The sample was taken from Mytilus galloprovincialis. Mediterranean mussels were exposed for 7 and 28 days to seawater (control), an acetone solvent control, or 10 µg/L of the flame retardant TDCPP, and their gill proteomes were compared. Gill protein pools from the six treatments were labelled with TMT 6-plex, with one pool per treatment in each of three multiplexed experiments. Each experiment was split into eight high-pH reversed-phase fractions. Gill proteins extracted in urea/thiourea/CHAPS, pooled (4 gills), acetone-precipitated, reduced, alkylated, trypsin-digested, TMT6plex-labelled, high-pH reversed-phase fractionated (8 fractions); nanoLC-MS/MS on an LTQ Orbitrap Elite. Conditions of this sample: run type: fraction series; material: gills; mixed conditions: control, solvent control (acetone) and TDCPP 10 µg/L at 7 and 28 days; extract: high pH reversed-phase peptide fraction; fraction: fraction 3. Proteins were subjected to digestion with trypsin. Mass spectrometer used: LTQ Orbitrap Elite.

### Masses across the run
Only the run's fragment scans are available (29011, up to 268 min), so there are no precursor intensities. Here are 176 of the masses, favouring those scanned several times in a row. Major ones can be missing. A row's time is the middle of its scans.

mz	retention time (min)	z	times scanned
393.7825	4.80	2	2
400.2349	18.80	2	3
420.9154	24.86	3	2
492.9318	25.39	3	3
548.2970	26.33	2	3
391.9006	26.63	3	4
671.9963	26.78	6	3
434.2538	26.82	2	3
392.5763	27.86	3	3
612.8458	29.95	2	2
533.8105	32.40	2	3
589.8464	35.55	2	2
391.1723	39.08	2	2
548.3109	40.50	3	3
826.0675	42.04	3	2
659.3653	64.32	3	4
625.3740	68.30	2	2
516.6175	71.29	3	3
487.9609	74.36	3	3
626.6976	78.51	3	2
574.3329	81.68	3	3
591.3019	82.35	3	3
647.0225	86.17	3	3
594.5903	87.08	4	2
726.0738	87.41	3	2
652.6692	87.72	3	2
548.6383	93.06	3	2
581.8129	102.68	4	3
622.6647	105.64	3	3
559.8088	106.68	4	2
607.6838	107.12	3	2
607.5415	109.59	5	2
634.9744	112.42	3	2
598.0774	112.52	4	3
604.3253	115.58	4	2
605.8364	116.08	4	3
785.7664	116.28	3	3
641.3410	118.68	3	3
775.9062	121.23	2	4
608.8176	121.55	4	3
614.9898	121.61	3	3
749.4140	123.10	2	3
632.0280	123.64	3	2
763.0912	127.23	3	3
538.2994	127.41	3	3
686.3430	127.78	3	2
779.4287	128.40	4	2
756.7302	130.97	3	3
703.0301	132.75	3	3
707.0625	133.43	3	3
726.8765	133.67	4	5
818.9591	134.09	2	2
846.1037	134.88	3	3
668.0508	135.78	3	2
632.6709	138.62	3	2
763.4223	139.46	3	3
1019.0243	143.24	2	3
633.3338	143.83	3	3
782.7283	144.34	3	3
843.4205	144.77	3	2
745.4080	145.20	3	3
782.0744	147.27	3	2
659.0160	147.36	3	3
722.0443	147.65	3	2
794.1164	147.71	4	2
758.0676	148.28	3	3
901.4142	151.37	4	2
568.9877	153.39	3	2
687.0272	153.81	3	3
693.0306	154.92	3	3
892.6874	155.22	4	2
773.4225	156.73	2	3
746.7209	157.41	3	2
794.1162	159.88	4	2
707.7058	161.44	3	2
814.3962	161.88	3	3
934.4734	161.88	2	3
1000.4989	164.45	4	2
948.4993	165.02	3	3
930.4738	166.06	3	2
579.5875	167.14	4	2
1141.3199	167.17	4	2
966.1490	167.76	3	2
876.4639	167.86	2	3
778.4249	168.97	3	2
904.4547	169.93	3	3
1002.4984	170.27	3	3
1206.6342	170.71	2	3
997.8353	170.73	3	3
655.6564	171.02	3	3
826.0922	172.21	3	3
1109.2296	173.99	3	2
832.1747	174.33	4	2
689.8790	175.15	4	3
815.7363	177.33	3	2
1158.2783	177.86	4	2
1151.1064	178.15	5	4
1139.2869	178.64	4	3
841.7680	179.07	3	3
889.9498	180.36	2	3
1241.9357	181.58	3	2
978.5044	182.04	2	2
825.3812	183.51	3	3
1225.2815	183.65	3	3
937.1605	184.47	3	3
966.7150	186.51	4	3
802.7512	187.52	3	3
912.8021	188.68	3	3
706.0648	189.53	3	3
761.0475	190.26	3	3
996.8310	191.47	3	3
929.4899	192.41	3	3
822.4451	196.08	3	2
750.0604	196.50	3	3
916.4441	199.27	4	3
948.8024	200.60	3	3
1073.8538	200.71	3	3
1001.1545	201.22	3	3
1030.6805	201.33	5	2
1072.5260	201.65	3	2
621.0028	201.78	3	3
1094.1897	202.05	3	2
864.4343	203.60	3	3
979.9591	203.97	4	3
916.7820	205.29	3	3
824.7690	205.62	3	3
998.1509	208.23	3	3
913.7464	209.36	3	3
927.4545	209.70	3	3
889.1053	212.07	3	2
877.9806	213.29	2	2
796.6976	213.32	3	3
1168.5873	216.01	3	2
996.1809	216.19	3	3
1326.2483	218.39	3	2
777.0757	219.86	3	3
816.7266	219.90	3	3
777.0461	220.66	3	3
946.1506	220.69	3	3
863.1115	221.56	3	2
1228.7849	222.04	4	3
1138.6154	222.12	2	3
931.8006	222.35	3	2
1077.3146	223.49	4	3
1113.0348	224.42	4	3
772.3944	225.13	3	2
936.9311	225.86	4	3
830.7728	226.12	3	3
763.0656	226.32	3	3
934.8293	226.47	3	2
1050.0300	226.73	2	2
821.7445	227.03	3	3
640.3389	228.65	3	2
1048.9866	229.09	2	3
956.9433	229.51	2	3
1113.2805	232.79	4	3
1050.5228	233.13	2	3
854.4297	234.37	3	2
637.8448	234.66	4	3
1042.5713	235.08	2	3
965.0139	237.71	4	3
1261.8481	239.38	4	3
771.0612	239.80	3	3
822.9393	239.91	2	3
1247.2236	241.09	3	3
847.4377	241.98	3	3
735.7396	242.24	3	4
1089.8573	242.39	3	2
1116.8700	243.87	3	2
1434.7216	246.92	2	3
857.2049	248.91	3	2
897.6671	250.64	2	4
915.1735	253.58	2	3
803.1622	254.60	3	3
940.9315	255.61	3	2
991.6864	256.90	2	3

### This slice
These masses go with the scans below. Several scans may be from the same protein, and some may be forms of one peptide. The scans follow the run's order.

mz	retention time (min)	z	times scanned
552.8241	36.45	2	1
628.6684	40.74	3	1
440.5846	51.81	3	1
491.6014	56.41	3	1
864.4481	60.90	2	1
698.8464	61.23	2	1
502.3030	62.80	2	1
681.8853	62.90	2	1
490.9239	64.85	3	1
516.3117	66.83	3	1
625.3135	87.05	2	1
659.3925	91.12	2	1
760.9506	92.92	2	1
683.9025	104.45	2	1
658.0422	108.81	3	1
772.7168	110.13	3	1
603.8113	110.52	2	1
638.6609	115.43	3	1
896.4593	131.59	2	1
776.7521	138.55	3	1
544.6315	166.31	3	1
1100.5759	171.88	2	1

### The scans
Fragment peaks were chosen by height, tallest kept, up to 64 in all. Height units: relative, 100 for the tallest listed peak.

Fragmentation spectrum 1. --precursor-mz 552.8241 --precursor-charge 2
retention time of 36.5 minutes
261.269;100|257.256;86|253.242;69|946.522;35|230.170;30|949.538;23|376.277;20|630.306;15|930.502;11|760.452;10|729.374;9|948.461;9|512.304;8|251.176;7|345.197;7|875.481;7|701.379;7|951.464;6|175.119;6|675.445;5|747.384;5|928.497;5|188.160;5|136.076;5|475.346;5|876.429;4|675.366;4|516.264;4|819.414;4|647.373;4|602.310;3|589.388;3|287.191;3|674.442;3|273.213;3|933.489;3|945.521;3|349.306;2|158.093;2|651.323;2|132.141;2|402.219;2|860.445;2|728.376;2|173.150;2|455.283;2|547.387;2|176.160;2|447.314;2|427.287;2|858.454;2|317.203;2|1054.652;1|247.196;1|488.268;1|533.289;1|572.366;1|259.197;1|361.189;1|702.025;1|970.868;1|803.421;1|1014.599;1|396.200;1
What each peak is: 376.277 [y1], 475.346 [y2], 589.388 [y4], 760.452 [y6], 345.197 [b1], 402.219 [b2], 516.264 [b3], 630.306 [b5], 729.374 [b6], 572.366 [y4-NH3], 317.203 [a1], 488.268 [a3], 602.310 [a5], 701.379 [a6], 230.170 [whole tag]
Best hit: (+229.16)-DGNGGVK(+229.16) (probable)

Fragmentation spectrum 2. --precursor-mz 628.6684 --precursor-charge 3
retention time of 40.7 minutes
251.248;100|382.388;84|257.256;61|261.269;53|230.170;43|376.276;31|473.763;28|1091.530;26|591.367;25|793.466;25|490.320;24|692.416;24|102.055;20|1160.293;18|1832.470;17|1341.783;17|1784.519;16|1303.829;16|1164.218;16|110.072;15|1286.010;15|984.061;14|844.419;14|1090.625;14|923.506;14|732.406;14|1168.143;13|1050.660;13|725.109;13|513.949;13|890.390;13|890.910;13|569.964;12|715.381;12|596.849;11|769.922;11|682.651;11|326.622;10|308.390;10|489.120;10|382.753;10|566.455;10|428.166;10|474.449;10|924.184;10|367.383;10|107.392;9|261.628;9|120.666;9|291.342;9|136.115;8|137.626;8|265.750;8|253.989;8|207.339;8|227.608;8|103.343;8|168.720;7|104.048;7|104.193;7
What each peak is: 376.276 [y1], 490.320 [y2], 591.367 [y3], 692.416 [y4], 793.466 [y5], 732.406 [b4], 1091.530 [b7], 715.381 [b4-NH3], 844.419 [b5-NH3], 102.055 [imm. E], 230.170 [whole tag]
Best hit: (+229.16)-RTMNETETTTNK(+229.16) (probable)

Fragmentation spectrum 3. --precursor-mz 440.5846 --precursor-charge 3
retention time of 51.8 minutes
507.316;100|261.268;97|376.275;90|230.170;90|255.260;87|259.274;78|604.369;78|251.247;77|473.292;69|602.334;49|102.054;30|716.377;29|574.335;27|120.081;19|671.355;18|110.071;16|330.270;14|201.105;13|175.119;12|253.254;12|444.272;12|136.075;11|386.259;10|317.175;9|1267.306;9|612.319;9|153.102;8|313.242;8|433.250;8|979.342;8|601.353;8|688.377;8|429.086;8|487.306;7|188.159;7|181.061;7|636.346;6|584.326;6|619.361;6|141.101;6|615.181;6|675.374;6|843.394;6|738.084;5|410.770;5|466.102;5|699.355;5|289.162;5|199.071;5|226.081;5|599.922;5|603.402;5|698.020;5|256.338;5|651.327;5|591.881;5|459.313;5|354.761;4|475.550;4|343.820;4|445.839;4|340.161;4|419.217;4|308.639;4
What each peak is: 376.275 [y1], 507.316 [y2], 604.369 [y3], 473.292 [b2], 602.334 [b3], 716.377 [b4], 584.326 [b3-H2O], 699.355 [b4-NH3], 574.335 [a3], 601.353 [int. K(+229.16)EN], 102.054 [imm. E], 230.170 [whole tag]
Best hit: DK(+229.16)ENPMK(+229.16) (secure)

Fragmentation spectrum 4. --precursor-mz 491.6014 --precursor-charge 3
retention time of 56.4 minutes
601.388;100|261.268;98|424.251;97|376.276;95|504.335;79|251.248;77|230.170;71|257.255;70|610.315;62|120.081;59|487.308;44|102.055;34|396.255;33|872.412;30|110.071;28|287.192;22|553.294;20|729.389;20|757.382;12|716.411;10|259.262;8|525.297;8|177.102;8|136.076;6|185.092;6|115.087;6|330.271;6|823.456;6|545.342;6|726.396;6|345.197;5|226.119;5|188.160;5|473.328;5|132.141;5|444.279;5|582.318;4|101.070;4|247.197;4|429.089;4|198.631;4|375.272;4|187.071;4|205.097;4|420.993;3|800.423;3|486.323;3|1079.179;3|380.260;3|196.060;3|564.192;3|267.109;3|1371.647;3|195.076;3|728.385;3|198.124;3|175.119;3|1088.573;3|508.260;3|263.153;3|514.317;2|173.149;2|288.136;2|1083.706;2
What each peak is: 376.276 [y1], 504.335 [y2], 601.388 [y3], 716.411 [y4], 287.192 [b1], 424.251 [b2], 553.294 [b3], 610.315 [b4], 757.382 [b5], 872.412 [b6], 486.323 [y2-H2O], 487.308 [y2-NH3], 396.255 [a2], 525.297 [a3], 582.318 [a4], 729.389 [a5], 177.102 [int. GF-CO], 187.071 [int. EG], 198.124 [int. PQ-CO], 205.097 [int. GF], 226.119 [int. PQ], 267.109 [int. HE], 101.070 [imm. Q], 102.055 [imm. E], 110.071 [imm. H], 120.081 [imm. F], 230.170 [whole tag]
Best hit: (+229.16)-GHEGFDPQK(+229.16) (secure)

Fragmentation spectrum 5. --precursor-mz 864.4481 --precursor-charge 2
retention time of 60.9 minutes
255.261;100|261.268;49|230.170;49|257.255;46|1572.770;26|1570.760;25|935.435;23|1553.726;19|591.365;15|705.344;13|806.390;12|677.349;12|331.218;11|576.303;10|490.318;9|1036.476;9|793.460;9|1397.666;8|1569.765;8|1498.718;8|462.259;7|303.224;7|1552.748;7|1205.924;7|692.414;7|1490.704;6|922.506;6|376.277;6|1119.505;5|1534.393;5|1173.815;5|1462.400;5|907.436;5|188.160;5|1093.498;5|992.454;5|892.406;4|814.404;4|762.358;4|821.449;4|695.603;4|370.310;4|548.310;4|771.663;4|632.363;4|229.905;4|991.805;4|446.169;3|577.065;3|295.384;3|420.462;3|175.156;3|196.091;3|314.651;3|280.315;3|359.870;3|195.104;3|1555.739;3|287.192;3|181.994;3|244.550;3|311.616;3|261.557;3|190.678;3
Relative to scan 2, this peptide measures about 156.10 Da lighter. Recurring here: scan 2's y1, y2, y3, y4 and y5. Moved by the same mass: that scan's b4 to 576.303 (b3 here), b7 to 935.435 (b6 here).
What each peak is: 376.277 [y1], 490.318 [y2], 591.365 [y3], 692.414 [y4], 793.460 [y5], 922.506 [y6], 1397.666 [y10], 331.218 [b1], 462.259 [b2], 576.303 [b3], 705.344 [b4], 806.390 [b5], 935.435 [b6], 1036.476 [b7], 1119.505 [b8-H2O], 303.224 [a1], 548.310 [a3], 677.349 [a4], 907.436 [a6], 230.170 [whole tag]
Best hit: (+229.16)-TMNETETTTNK(+229.16) (secure)

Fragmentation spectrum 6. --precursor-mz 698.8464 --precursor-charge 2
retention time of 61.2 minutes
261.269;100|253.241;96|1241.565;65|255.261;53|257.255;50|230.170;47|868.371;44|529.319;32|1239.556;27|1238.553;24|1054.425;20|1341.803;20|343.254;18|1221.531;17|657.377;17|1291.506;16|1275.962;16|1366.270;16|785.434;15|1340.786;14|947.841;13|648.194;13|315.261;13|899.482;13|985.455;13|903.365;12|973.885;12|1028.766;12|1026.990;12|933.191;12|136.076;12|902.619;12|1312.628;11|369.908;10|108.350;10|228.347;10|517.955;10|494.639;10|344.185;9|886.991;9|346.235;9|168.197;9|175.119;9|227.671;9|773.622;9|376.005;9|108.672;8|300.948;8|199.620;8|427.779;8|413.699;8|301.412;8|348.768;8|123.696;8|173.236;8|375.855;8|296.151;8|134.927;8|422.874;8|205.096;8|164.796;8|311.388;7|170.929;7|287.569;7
What each peak is: 175.119 [y1], 868.371 [y6], 1054.425 [y8], 343.254 [b1], 529.319 [b3], 657.377 [b4], 785.434 [b5], 899.482 [b6], 315.261 [a1], 136.076 [imm. Y], 230.170 [whole tag]
Best hit: (+229.16)-LADQQNYC(+57.02)R (favoured)

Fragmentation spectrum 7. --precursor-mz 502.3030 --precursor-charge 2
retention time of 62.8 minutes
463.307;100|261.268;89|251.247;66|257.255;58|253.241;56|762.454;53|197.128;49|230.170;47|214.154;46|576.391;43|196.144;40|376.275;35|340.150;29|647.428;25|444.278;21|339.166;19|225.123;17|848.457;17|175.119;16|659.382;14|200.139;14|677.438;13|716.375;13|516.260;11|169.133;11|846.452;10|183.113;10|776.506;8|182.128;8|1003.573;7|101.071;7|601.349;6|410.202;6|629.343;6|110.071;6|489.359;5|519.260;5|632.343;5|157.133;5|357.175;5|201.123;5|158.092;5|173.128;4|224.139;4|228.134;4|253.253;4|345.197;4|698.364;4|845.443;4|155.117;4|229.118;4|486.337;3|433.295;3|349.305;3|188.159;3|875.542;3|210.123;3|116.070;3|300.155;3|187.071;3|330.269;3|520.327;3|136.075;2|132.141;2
What each peak is: 376.275 [y1], 463.307 [y2], 576.391 [y3], 647.428 [y4], 762.454 [y5], 875.542 [y6], 357.175 [b3], 224.139 [b2-H2O], 225.123 [b2-NH3], 339.166 [b3-H2O], 340.150 [b3-NH3], 410.202 [b4-H2O], 101.071 [a1], 214.154 [a2], 300.155 [int. IDA], 230.170 [whole tag]
Best hit: QIDAISK(+229.16) (secure)

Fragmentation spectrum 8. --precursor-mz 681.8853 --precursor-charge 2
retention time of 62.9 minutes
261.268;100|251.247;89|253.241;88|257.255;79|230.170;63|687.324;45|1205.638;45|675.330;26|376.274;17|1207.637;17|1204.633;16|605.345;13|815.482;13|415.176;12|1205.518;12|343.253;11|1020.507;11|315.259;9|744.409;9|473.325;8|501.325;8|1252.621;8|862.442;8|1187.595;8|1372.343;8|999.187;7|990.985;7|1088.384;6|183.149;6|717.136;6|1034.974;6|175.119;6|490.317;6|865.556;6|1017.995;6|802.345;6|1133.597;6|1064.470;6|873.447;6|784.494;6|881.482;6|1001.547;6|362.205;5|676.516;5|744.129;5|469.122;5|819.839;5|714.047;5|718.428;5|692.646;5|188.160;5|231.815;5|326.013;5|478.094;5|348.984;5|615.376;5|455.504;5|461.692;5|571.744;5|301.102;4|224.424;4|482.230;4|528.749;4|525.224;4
What each peak is: 376.274 [y1], 490.317 [y2], 862.442 [y5], 1020.507 [y7], 343.253 [b1], 501.325 [b3], 744.409 [b5], 873.447 [b6], 315.259 [a1], 473.325 [a3], 230.170 [whole tag]
Best hit: (+229.16)-LSANEENK(+229.16) (probable)

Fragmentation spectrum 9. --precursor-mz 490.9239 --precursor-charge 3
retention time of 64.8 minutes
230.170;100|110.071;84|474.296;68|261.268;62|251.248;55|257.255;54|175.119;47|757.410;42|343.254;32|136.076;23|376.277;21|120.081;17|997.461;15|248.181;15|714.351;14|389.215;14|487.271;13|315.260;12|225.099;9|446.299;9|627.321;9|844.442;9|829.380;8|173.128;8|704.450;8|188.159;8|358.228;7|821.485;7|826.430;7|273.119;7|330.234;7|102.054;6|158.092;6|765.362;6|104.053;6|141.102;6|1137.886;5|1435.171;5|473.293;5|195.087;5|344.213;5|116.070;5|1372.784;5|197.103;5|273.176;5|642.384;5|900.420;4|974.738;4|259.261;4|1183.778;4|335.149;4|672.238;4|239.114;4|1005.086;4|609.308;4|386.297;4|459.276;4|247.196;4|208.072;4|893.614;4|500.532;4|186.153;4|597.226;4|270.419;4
What each peak is: 175.119 [y1], 389.215 [y3], 627.321 [y5], 714.351 [y6], 829.380 [y7], 900.420 [y8], 997.461 [y9], 343.254 [b1], 474.296 [b2], 642.384 [b4], 757.410 [b5], 844.442 [b6], 158.092 [y1-NH3], 273.119 [y2-NH3], 609.308 [y5-H2O], 826.430 [b6-H2O], 315.260 [a1], 446.299 [a2], 197.103 [int. SH-CO], 225.099 [int. SH], 239.114 [int. HT], 104.053 [imm. M], 110.071 [imm. H], 230.170 [whole tag]
Best hit: (+229.16)-LMPADSHTVDR (secure)

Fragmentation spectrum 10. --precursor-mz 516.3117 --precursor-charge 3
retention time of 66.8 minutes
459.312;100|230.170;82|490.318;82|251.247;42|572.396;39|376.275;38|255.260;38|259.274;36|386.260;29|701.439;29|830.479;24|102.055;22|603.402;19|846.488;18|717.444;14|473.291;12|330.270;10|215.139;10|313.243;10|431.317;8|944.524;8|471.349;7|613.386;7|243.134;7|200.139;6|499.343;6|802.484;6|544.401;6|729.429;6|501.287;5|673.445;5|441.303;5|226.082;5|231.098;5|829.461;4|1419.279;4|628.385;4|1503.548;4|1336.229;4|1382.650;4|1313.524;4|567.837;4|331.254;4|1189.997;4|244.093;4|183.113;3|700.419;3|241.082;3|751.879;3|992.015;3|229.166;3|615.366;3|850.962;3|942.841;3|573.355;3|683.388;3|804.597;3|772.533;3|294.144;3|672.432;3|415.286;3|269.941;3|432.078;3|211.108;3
What each peak is: 376.275 [y1], 490.318 [y2], 603.402 [y3], 717.444 [y4], 846.488 [y5], 459.312 [b2], 572.396 [b3], 701.439 [b4], 830.479 [b5], 944.524 [b6], 473.291 [y2-NH3], 700.419 [y4-NH3], 829.461 [y5-NH3], 441.303 [b2-H2O], 431.317 [a2], 544.401 [a3], 673.445 [a4], 802.484 [a5], 215.139 [int. LE-CO], 226.082 [int. EN-H2O], 243.134 [int. LE], 244.093 [int. EN], 471.349 [int. K(+229.16)L], 729.429 [int. K(+229.16)LEE], 102.055 [imm. E], 230.170 [whole tag]
Best hit: TK(+229.16)LEENLNK(+229.16) (secure)

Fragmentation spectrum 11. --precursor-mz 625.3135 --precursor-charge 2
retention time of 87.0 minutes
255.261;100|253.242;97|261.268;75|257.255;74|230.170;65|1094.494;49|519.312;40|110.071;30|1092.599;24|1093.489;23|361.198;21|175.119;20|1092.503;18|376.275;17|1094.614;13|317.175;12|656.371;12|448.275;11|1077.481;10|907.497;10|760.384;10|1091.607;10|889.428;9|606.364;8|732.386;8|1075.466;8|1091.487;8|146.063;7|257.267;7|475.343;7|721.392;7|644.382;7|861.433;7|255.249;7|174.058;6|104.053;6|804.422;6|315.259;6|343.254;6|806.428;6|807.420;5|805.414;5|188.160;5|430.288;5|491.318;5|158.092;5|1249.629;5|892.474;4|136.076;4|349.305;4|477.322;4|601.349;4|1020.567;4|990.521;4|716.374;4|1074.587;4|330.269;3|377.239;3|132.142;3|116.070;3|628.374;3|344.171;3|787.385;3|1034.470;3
What each peak is: 175.119 [y1], 361.198 [y2], 174.058 [b1], 760.384 [b4], 889.428 [b5], 158.092 [y1-NH3], 344.171 [y2-NH3], 146.063 [a1], 732.386 [a4], 861.433 [a5], 104.053 [imm. M], 230.170 [whole tag]
Best hit: (+42.01)-MDNK(+229.16)EWR (probable)

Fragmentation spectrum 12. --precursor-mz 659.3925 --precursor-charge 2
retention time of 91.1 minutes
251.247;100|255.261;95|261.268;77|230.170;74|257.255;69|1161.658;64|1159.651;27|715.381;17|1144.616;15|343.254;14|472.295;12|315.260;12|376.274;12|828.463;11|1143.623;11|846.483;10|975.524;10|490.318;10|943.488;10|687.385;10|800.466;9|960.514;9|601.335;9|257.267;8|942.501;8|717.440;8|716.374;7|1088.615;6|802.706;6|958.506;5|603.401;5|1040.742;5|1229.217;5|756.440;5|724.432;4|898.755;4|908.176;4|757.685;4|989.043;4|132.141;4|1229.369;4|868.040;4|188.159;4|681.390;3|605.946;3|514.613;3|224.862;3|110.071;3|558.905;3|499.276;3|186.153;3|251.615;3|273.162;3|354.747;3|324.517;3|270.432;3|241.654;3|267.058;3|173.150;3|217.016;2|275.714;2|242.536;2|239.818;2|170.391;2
Relative to scan 10, the neutral mass is about 229.14 Da lighter. Shared peaks include that scan's y1, y2, y3, y4 and y5. Moved by the same mass: scan 10's b3 to 343.254 (b1 here), b4 to 472.295 (b2 here), b5 to 601.335 (b3 here), b6 to 715.381 (b4 here).
What each peak is: 376.274 [y1], 490.318 [y2], 603.401 [y3], 717.440 [y4], 846.483 [y5], 975.524 [y6], 343.254 [b1], 472.295 [b2], 601.335 [b3], 715.381 [b4], 828.463 [b5], 942.501 [b6], 958.506 [y6-NH3], 315.260 [a1], 687.385 [a4], 800.466 [a5], 230.170 [whole tag]
Best hit: (+229.16)-LEENLNK(+229.16) (probable) or (+229.16)-LEENINK(+229.16) (outside chance)

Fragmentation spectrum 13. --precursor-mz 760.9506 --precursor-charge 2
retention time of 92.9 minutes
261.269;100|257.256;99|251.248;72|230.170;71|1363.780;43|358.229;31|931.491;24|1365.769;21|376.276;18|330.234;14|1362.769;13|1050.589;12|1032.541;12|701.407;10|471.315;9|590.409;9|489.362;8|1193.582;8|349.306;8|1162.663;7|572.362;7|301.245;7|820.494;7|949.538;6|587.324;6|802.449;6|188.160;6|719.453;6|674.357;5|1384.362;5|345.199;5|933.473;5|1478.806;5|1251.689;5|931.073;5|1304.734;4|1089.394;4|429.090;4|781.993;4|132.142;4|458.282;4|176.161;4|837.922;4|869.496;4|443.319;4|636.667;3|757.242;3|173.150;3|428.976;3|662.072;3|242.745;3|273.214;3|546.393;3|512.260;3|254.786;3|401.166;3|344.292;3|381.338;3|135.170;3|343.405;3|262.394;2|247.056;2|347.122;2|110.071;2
What each peak is: 376.276 [y1], 489.362 [y2], 590.409 [y3], 719.453 [y4], 820.494 [y5], 949.538 [y6], 1050.589 [y7], 358.229 [b1], 471.315 [b2], 572.362 [b3], 701.407 [b4], 802.449 [b5], 931.491 [b6], 1032.541 [b7], 330.234 [a1], 443.319 [a2], 230.170 [whole tag]
Best hit: (+229.16)-QLTETETIK(+229.16) (secure)

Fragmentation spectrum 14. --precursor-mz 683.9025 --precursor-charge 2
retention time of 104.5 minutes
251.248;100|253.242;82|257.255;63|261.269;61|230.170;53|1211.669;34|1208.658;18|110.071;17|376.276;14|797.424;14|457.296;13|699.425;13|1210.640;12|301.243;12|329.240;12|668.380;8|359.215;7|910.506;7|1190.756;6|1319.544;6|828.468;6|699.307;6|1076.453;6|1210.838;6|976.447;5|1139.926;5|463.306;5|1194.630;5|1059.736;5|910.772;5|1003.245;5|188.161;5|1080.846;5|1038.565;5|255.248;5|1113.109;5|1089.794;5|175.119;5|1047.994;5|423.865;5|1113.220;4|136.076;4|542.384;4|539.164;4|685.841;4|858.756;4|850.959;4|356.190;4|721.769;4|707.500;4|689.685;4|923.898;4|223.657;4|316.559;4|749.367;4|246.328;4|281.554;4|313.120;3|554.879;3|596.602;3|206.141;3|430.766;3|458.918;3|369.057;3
What each peak is: 376.276 [y1], 668.380 [y3], 797.424 [y4], 910.506 [y5], 1038.565 [y6], 329.240 [b1], 457.296 [b2], 699.425 [b4], 828.468 [b5], 301.243 [a1], 542.384 [a3], 136.076 [imm. Y], 230.170 [whole tag]
Best hit: (+229.16)-VQIEEYK(+229.16) (probable)

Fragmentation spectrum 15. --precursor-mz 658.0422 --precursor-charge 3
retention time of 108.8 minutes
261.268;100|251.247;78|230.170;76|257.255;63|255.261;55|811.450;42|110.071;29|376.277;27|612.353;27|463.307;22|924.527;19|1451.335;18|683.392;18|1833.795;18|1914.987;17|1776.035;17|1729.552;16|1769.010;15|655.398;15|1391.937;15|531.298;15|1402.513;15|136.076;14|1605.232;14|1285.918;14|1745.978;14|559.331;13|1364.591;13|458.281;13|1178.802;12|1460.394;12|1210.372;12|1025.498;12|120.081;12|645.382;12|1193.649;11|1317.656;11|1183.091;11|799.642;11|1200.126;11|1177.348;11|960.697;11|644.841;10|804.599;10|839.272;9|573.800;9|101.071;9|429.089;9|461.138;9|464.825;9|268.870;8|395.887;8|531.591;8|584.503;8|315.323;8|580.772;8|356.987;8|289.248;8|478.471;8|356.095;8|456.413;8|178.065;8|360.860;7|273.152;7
What each peak is: 376.277 [y1], 463.307 [y2], 458.281 [b2], 612.353 [b4], 683.392 [b5], 811.450 [b6], 924.527 [b7], 655.398 [a5], 101.071 [imm. Q], 230.170 [whole tag]
Best hit: (+229.16)-VEPGAQITEQNISK(+229.16) (probable)

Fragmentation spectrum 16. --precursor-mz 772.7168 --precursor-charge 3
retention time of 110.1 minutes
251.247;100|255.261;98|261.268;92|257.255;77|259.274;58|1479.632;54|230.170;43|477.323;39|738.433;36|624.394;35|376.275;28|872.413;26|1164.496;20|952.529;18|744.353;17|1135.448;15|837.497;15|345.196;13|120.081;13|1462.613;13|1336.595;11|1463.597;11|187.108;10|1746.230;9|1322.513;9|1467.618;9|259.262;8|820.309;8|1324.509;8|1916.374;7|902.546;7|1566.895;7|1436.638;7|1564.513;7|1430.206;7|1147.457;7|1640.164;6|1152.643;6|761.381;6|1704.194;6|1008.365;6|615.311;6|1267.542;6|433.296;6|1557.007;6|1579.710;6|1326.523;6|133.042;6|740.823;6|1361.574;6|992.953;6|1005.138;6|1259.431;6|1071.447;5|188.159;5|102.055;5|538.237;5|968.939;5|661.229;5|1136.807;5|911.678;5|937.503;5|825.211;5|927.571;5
What each peak is: 376.275 [y1], 477.323 [y2], 624.394 [y3], 738.433 [y4], 837.497 [y5], 952.529 [y6], 1152.643 [y8], 345.196 [b1], 761.381 [b4], 1164.496 [b7], 1479.632 [b10], 615.311 [b3-NH3], 744.353 [b4-NH3], 872.413 [b5-NH3], 1462.613 [b10-NH3], 102.055 [imm. E], 120.081 [imm. F], 133.042 [imm. C(cam)], 230.170 [whole tag]
Best hit: (+229.16)-DMREQC(+57.02)DTVDVNFTK(+229.16) (secure)

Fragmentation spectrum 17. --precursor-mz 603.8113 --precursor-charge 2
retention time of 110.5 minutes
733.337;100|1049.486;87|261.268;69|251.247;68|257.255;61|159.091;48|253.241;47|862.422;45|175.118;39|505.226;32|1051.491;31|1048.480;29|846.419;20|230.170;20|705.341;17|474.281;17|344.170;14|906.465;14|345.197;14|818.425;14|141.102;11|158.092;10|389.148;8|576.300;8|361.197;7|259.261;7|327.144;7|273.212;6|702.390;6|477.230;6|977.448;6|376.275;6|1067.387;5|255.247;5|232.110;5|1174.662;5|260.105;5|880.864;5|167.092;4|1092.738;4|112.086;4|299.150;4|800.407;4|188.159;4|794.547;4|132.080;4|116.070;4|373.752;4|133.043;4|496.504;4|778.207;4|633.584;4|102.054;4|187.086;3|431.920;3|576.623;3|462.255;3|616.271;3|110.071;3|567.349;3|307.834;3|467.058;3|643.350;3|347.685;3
What each peak is: 175.118 [y1], 361.197 [y2], 474.281 [y3], 702.390 [y5], 862.422 [y6], 345.197 [b1], 505.226 [b2], 733.337 [b4], 846.419 [b5], 158.092 [y1-NH3], 344.170 [y2-NH3], 477.230 [a2], 576.300 [a3], 705.341 [a4], 818.425 [a5], 389.148 [int. C(+57.02)VE], 102.054 [imm. E], 112.086 [imm. R-NH3], 133.043 [imm. C(cam)], 159.091 [imm. W], 230.170 [whole tag]
Best hit: (+229.16)-DC(+57.02)VEIWR (probable)

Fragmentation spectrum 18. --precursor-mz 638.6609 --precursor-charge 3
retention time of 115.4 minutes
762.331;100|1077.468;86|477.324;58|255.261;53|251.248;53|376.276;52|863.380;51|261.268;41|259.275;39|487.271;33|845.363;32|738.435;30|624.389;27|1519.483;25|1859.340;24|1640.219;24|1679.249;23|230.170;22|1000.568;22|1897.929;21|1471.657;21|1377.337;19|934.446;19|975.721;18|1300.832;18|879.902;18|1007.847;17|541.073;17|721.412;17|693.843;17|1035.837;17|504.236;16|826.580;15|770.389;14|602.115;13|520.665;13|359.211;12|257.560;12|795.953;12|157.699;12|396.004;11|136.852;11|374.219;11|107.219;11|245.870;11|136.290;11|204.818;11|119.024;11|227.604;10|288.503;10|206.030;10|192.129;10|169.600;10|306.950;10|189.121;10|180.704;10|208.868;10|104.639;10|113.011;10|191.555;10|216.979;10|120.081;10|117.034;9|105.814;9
Compared with scan 16, the neutral mass is about 402.17 Da lighter. Shared peaks include that scan's y1, y2, y3 and y4. Moved by the same mass: that scan's b4 to 359.211 (b1 here), b7 to 762.331 (b4 here), b10 to 1077.468 (b7 here).
What each peak is: 376.276 [y1], 477.324 [y2], 624.389 [y3], 738.435 [y4], 359.211 [b1], 487.271 [b2], 762.331 [b4], 863.380 [b5], 1077.468 [b7], 721.412 [y4-NH3], 845.363 [b5-H2O], 120.081 [imm. F], 230.170 [whole tag]
Best hit: (+229.16)-EQC(+57.02)DTVDVNFTK(+229.16) (secure)

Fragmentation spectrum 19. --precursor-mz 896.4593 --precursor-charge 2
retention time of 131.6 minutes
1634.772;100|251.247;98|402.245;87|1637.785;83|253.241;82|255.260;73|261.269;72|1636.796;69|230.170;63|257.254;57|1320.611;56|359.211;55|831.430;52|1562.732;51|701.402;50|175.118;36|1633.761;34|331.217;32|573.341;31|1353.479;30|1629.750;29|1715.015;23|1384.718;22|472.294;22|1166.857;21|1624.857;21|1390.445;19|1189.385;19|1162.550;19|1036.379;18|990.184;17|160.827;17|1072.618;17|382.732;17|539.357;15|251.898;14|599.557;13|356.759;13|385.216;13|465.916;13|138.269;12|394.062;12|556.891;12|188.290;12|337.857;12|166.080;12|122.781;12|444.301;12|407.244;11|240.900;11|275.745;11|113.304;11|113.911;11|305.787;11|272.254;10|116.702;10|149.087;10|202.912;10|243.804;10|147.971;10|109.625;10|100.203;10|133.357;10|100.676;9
What each peak is: 175.118 [y1], 402.245 [y3], 831.430 [y7], 1320.611 [y11], 359.211 [b1], 472.294 [b2], 573.341 [b3], 701.402 [b4], 1162.550 [b8], 385.216 [y3-NH3], 331.217 [a1], 444.301 [a2], 230.170 [whole tag]
Best hit: (+229.16)-EITQMESNIDNLR (secure)

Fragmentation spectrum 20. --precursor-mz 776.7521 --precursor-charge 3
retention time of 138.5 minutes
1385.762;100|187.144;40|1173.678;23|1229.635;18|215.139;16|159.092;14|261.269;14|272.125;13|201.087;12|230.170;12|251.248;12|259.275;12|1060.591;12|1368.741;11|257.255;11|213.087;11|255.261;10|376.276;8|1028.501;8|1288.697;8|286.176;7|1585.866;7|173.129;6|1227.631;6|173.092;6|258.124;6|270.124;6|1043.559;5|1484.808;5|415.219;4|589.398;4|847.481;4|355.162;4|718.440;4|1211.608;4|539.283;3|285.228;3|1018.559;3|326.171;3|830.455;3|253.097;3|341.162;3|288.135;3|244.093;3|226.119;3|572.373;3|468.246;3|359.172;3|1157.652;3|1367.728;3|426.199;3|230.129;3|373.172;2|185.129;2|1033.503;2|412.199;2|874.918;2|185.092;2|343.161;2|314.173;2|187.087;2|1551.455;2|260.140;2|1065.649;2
What each peak is: 376.276 [y1], 589.398 [y3], 718.440 [y4], 847.481 [y5], 1060.591 [y7], 1173.678 [y8], 1288.697 [y9], 1385.762 [y10], 1484.808 [y11], 1585.866 [y12], 215.139 [b2], 286.176 [b3], 415.219 [b4], 572.373 [y3-NH3], 830.455 [y5-NH3], 1043.559 [y7-NH3], 1368.741 [y10-NH3], 468.246 [b5-H2O], 539.283 [b6-H2O], 187.144 [a2], 173.092 [int. AE-CO], 185.092 [int. PD-CO], 185.129 [int. IA], 201.087 [int. AE], 213.087 [int. PD], 230.129 [int. AW-CO], 258.124 [int. AW], 260.140 [int. WT-CO], 270.124 [int. WT-H2O], 272.125 [int. AEA], 288.135 [int. WT], 314.173 [int. IAE], 326.171 [int. PDI], 341.162 [int. AWT-H2O], 343.161 [int. DIN], 359.172 [int. AWT], 159.092 [imm. W], 230.170 [whole tag]
Best hit: TIAEAAWTVPDINVEEGRK(+229.16) (secure)

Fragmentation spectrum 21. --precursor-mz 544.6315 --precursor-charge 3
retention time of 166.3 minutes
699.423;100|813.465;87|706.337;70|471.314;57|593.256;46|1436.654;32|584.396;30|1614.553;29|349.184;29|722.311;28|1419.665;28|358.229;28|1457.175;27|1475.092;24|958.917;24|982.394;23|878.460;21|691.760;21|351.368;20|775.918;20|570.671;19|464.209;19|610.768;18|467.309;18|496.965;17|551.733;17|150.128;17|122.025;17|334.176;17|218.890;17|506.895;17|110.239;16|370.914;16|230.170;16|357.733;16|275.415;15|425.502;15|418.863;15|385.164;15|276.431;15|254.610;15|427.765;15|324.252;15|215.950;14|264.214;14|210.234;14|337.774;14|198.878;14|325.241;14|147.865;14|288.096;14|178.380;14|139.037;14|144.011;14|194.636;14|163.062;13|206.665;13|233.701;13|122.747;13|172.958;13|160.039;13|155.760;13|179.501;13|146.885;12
What each peak is: 349.184 [y3], 464.209 [y4], 593.256 [y5], 706.337 [y6], 358.229 [b1], 471.314 [b2], 584.396 [b3], 699.423 [b4], 813.465 [b5], 230.170 [whole tag]
Best hit: (+229.16)-QLIDNILEDSSR (secure)

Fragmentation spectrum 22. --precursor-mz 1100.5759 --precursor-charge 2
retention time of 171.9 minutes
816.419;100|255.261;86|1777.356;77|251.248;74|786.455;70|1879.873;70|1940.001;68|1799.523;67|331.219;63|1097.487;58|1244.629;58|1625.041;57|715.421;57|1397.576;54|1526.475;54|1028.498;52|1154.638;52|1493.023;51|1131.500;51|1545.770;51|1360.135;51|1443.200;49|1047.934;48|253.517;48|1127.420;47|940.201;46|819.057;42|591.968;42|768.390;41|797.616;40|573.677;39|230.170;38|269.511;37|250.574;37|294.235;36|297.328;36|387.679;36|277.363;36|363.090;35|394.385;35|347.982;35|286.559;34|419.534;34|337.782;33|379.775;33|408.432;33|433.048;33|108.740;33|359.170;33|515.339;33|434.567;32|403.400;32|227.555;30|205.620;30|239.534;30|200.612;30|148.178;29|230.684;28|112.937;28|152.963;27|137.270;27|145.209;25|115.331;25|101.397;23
What each peak is: 816.419 [y7], 1028.498 [y9], 331.219 [b1], 515.339 [b3], 715.421 [b5], 786.455 [b6], 1154.638 [b9-H2O], 230.170 [whole tag]
Best hit: (+229.16)-TIAEAAWTVPDINVEEGR (probable)

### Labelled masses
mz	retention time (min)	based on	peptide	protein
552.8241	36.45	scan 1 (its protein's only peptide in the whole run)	(+229.16)-DGNGGVK(+229.16)	Fibrinogen C-terminal domain-containing protein (A0A8B6GJY0) (rests on one peptide)
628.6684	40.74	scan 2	(+229.16)-RTMNETETTTNK(+229.16)	Tektin (A0A8B6FPY5)
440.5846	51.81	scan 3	DK(+229.16)ENPMK(+229.16)	Tektin (A0A8B6FPY5)
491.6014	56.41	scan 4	(+229.16)-GHEGFDPQK(+229.16)	mRNA export factor (A0A8B6E2J0)
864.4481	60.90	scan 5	(+229.16)-TMNETETTTNK(+229.16)	Tektin (A0A8B6FPY5)
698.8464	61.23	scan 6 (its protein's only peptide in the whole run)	(+229.16)-LADQQNYC(+57.02)R (uncertain)	Kringle domain-containing protein (A0A8B6EPS3), if the peptide is right (rests on one peptide)
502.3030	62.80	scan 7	QIDAISK(+229.16)	Uncharacterized protein (A0A8B6C5U0)
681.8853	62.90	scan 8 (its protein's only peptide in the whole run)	(+229.16)-LSANEENK(+229.16)	Choline dehydrogenase (A0A8B6FLW8) (rests on one peptide)
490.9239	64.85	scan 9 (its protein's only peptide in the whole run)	(+229.16)-LMPADSHTVDR	Putative ubiquitin carboxyl-terminal hydrolase faf-x (A0A409V6H9) (rests on one peptide)
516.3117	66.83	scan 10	TK(+229.16)LEENLNK(+229.16)	Tektin (A0A8B6FPY5)
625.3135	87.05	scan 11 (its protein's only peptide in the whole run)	(+42.01)-MDNK(+229.16)EWR	Uncharacterized protein (A0A8B6DMB9) (rests on one peptide)
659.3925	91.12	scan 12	(+229.16)-LEENLNK(+229.16)	Tektin (A0A8B6FPY5)
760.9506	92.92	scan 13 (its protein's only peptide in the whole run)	(+229.16)-QLTETETIK(+229.16)	Ribosome maturation protein SDO1 (A0A8B6EAR1) (rests on one peptide)
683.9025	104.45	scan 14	(+229.16)-VQIEEYK(+229.16)	Uncharacterized protein (A0A8B6GAU2)
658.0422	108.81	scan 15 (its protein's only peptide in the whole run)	(+229.16)-VEPGAQITEQNISK(+229.16)	Dynein heavy chain tail domain-containing protein (A0A8B6FLH4) (rests on one peptide)
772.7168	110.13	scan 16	(+229.16)-DMREQC(+57.02)DTVDVNFTK(+229.16)	Tektin (A0A8B6FPY5)
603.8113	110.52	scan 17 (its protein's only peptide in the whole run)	(+229.16)-DC(+57.02)VEIWR	Splicing factor, arginine/serine-rich 7 (A0A8B6EBA2) (rests on one peptide)
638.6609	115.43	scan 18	(+229.16)-EQC(+57.02)DTVDVNFTK(+229.16)	Tektin (A0A8B6FPY5)
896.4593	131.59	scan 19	(+229.16)-EITQMESNIDNLR	Tektin (A0A8B6FPY5)
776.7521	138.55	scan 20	TIAEAAWTVPDINVEEGRK(+229.16)	Uncharacterized protein (A0A8B6C5U0)
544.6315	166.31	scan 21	(+229.16)-QLIDNILEDSSR	Tektin (A0A8B6FPY5)
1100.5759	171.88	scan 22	(+229.16)-TIAEAAWTVPDINVEEGR	Uncharacterized protein (A0A8B6C5U0)

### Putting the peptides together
- Scans 2, 3, 5, 10, 12, 16, 18, 19 and 21: 9 peptides of Tektin (MGAL_10B089700, A0A8B6FPY5). These scans cover residues 85-96, 282-308, 318-326, 330-342 and 347-353 of its 449 residues.
- Scans 7, 20 and 22: 3 peptides of Uncharacterized protein (MGAL_10B086790, A0A8B6C5U0). These scans cover residues 87-93 and 153-171 of its 209 residues.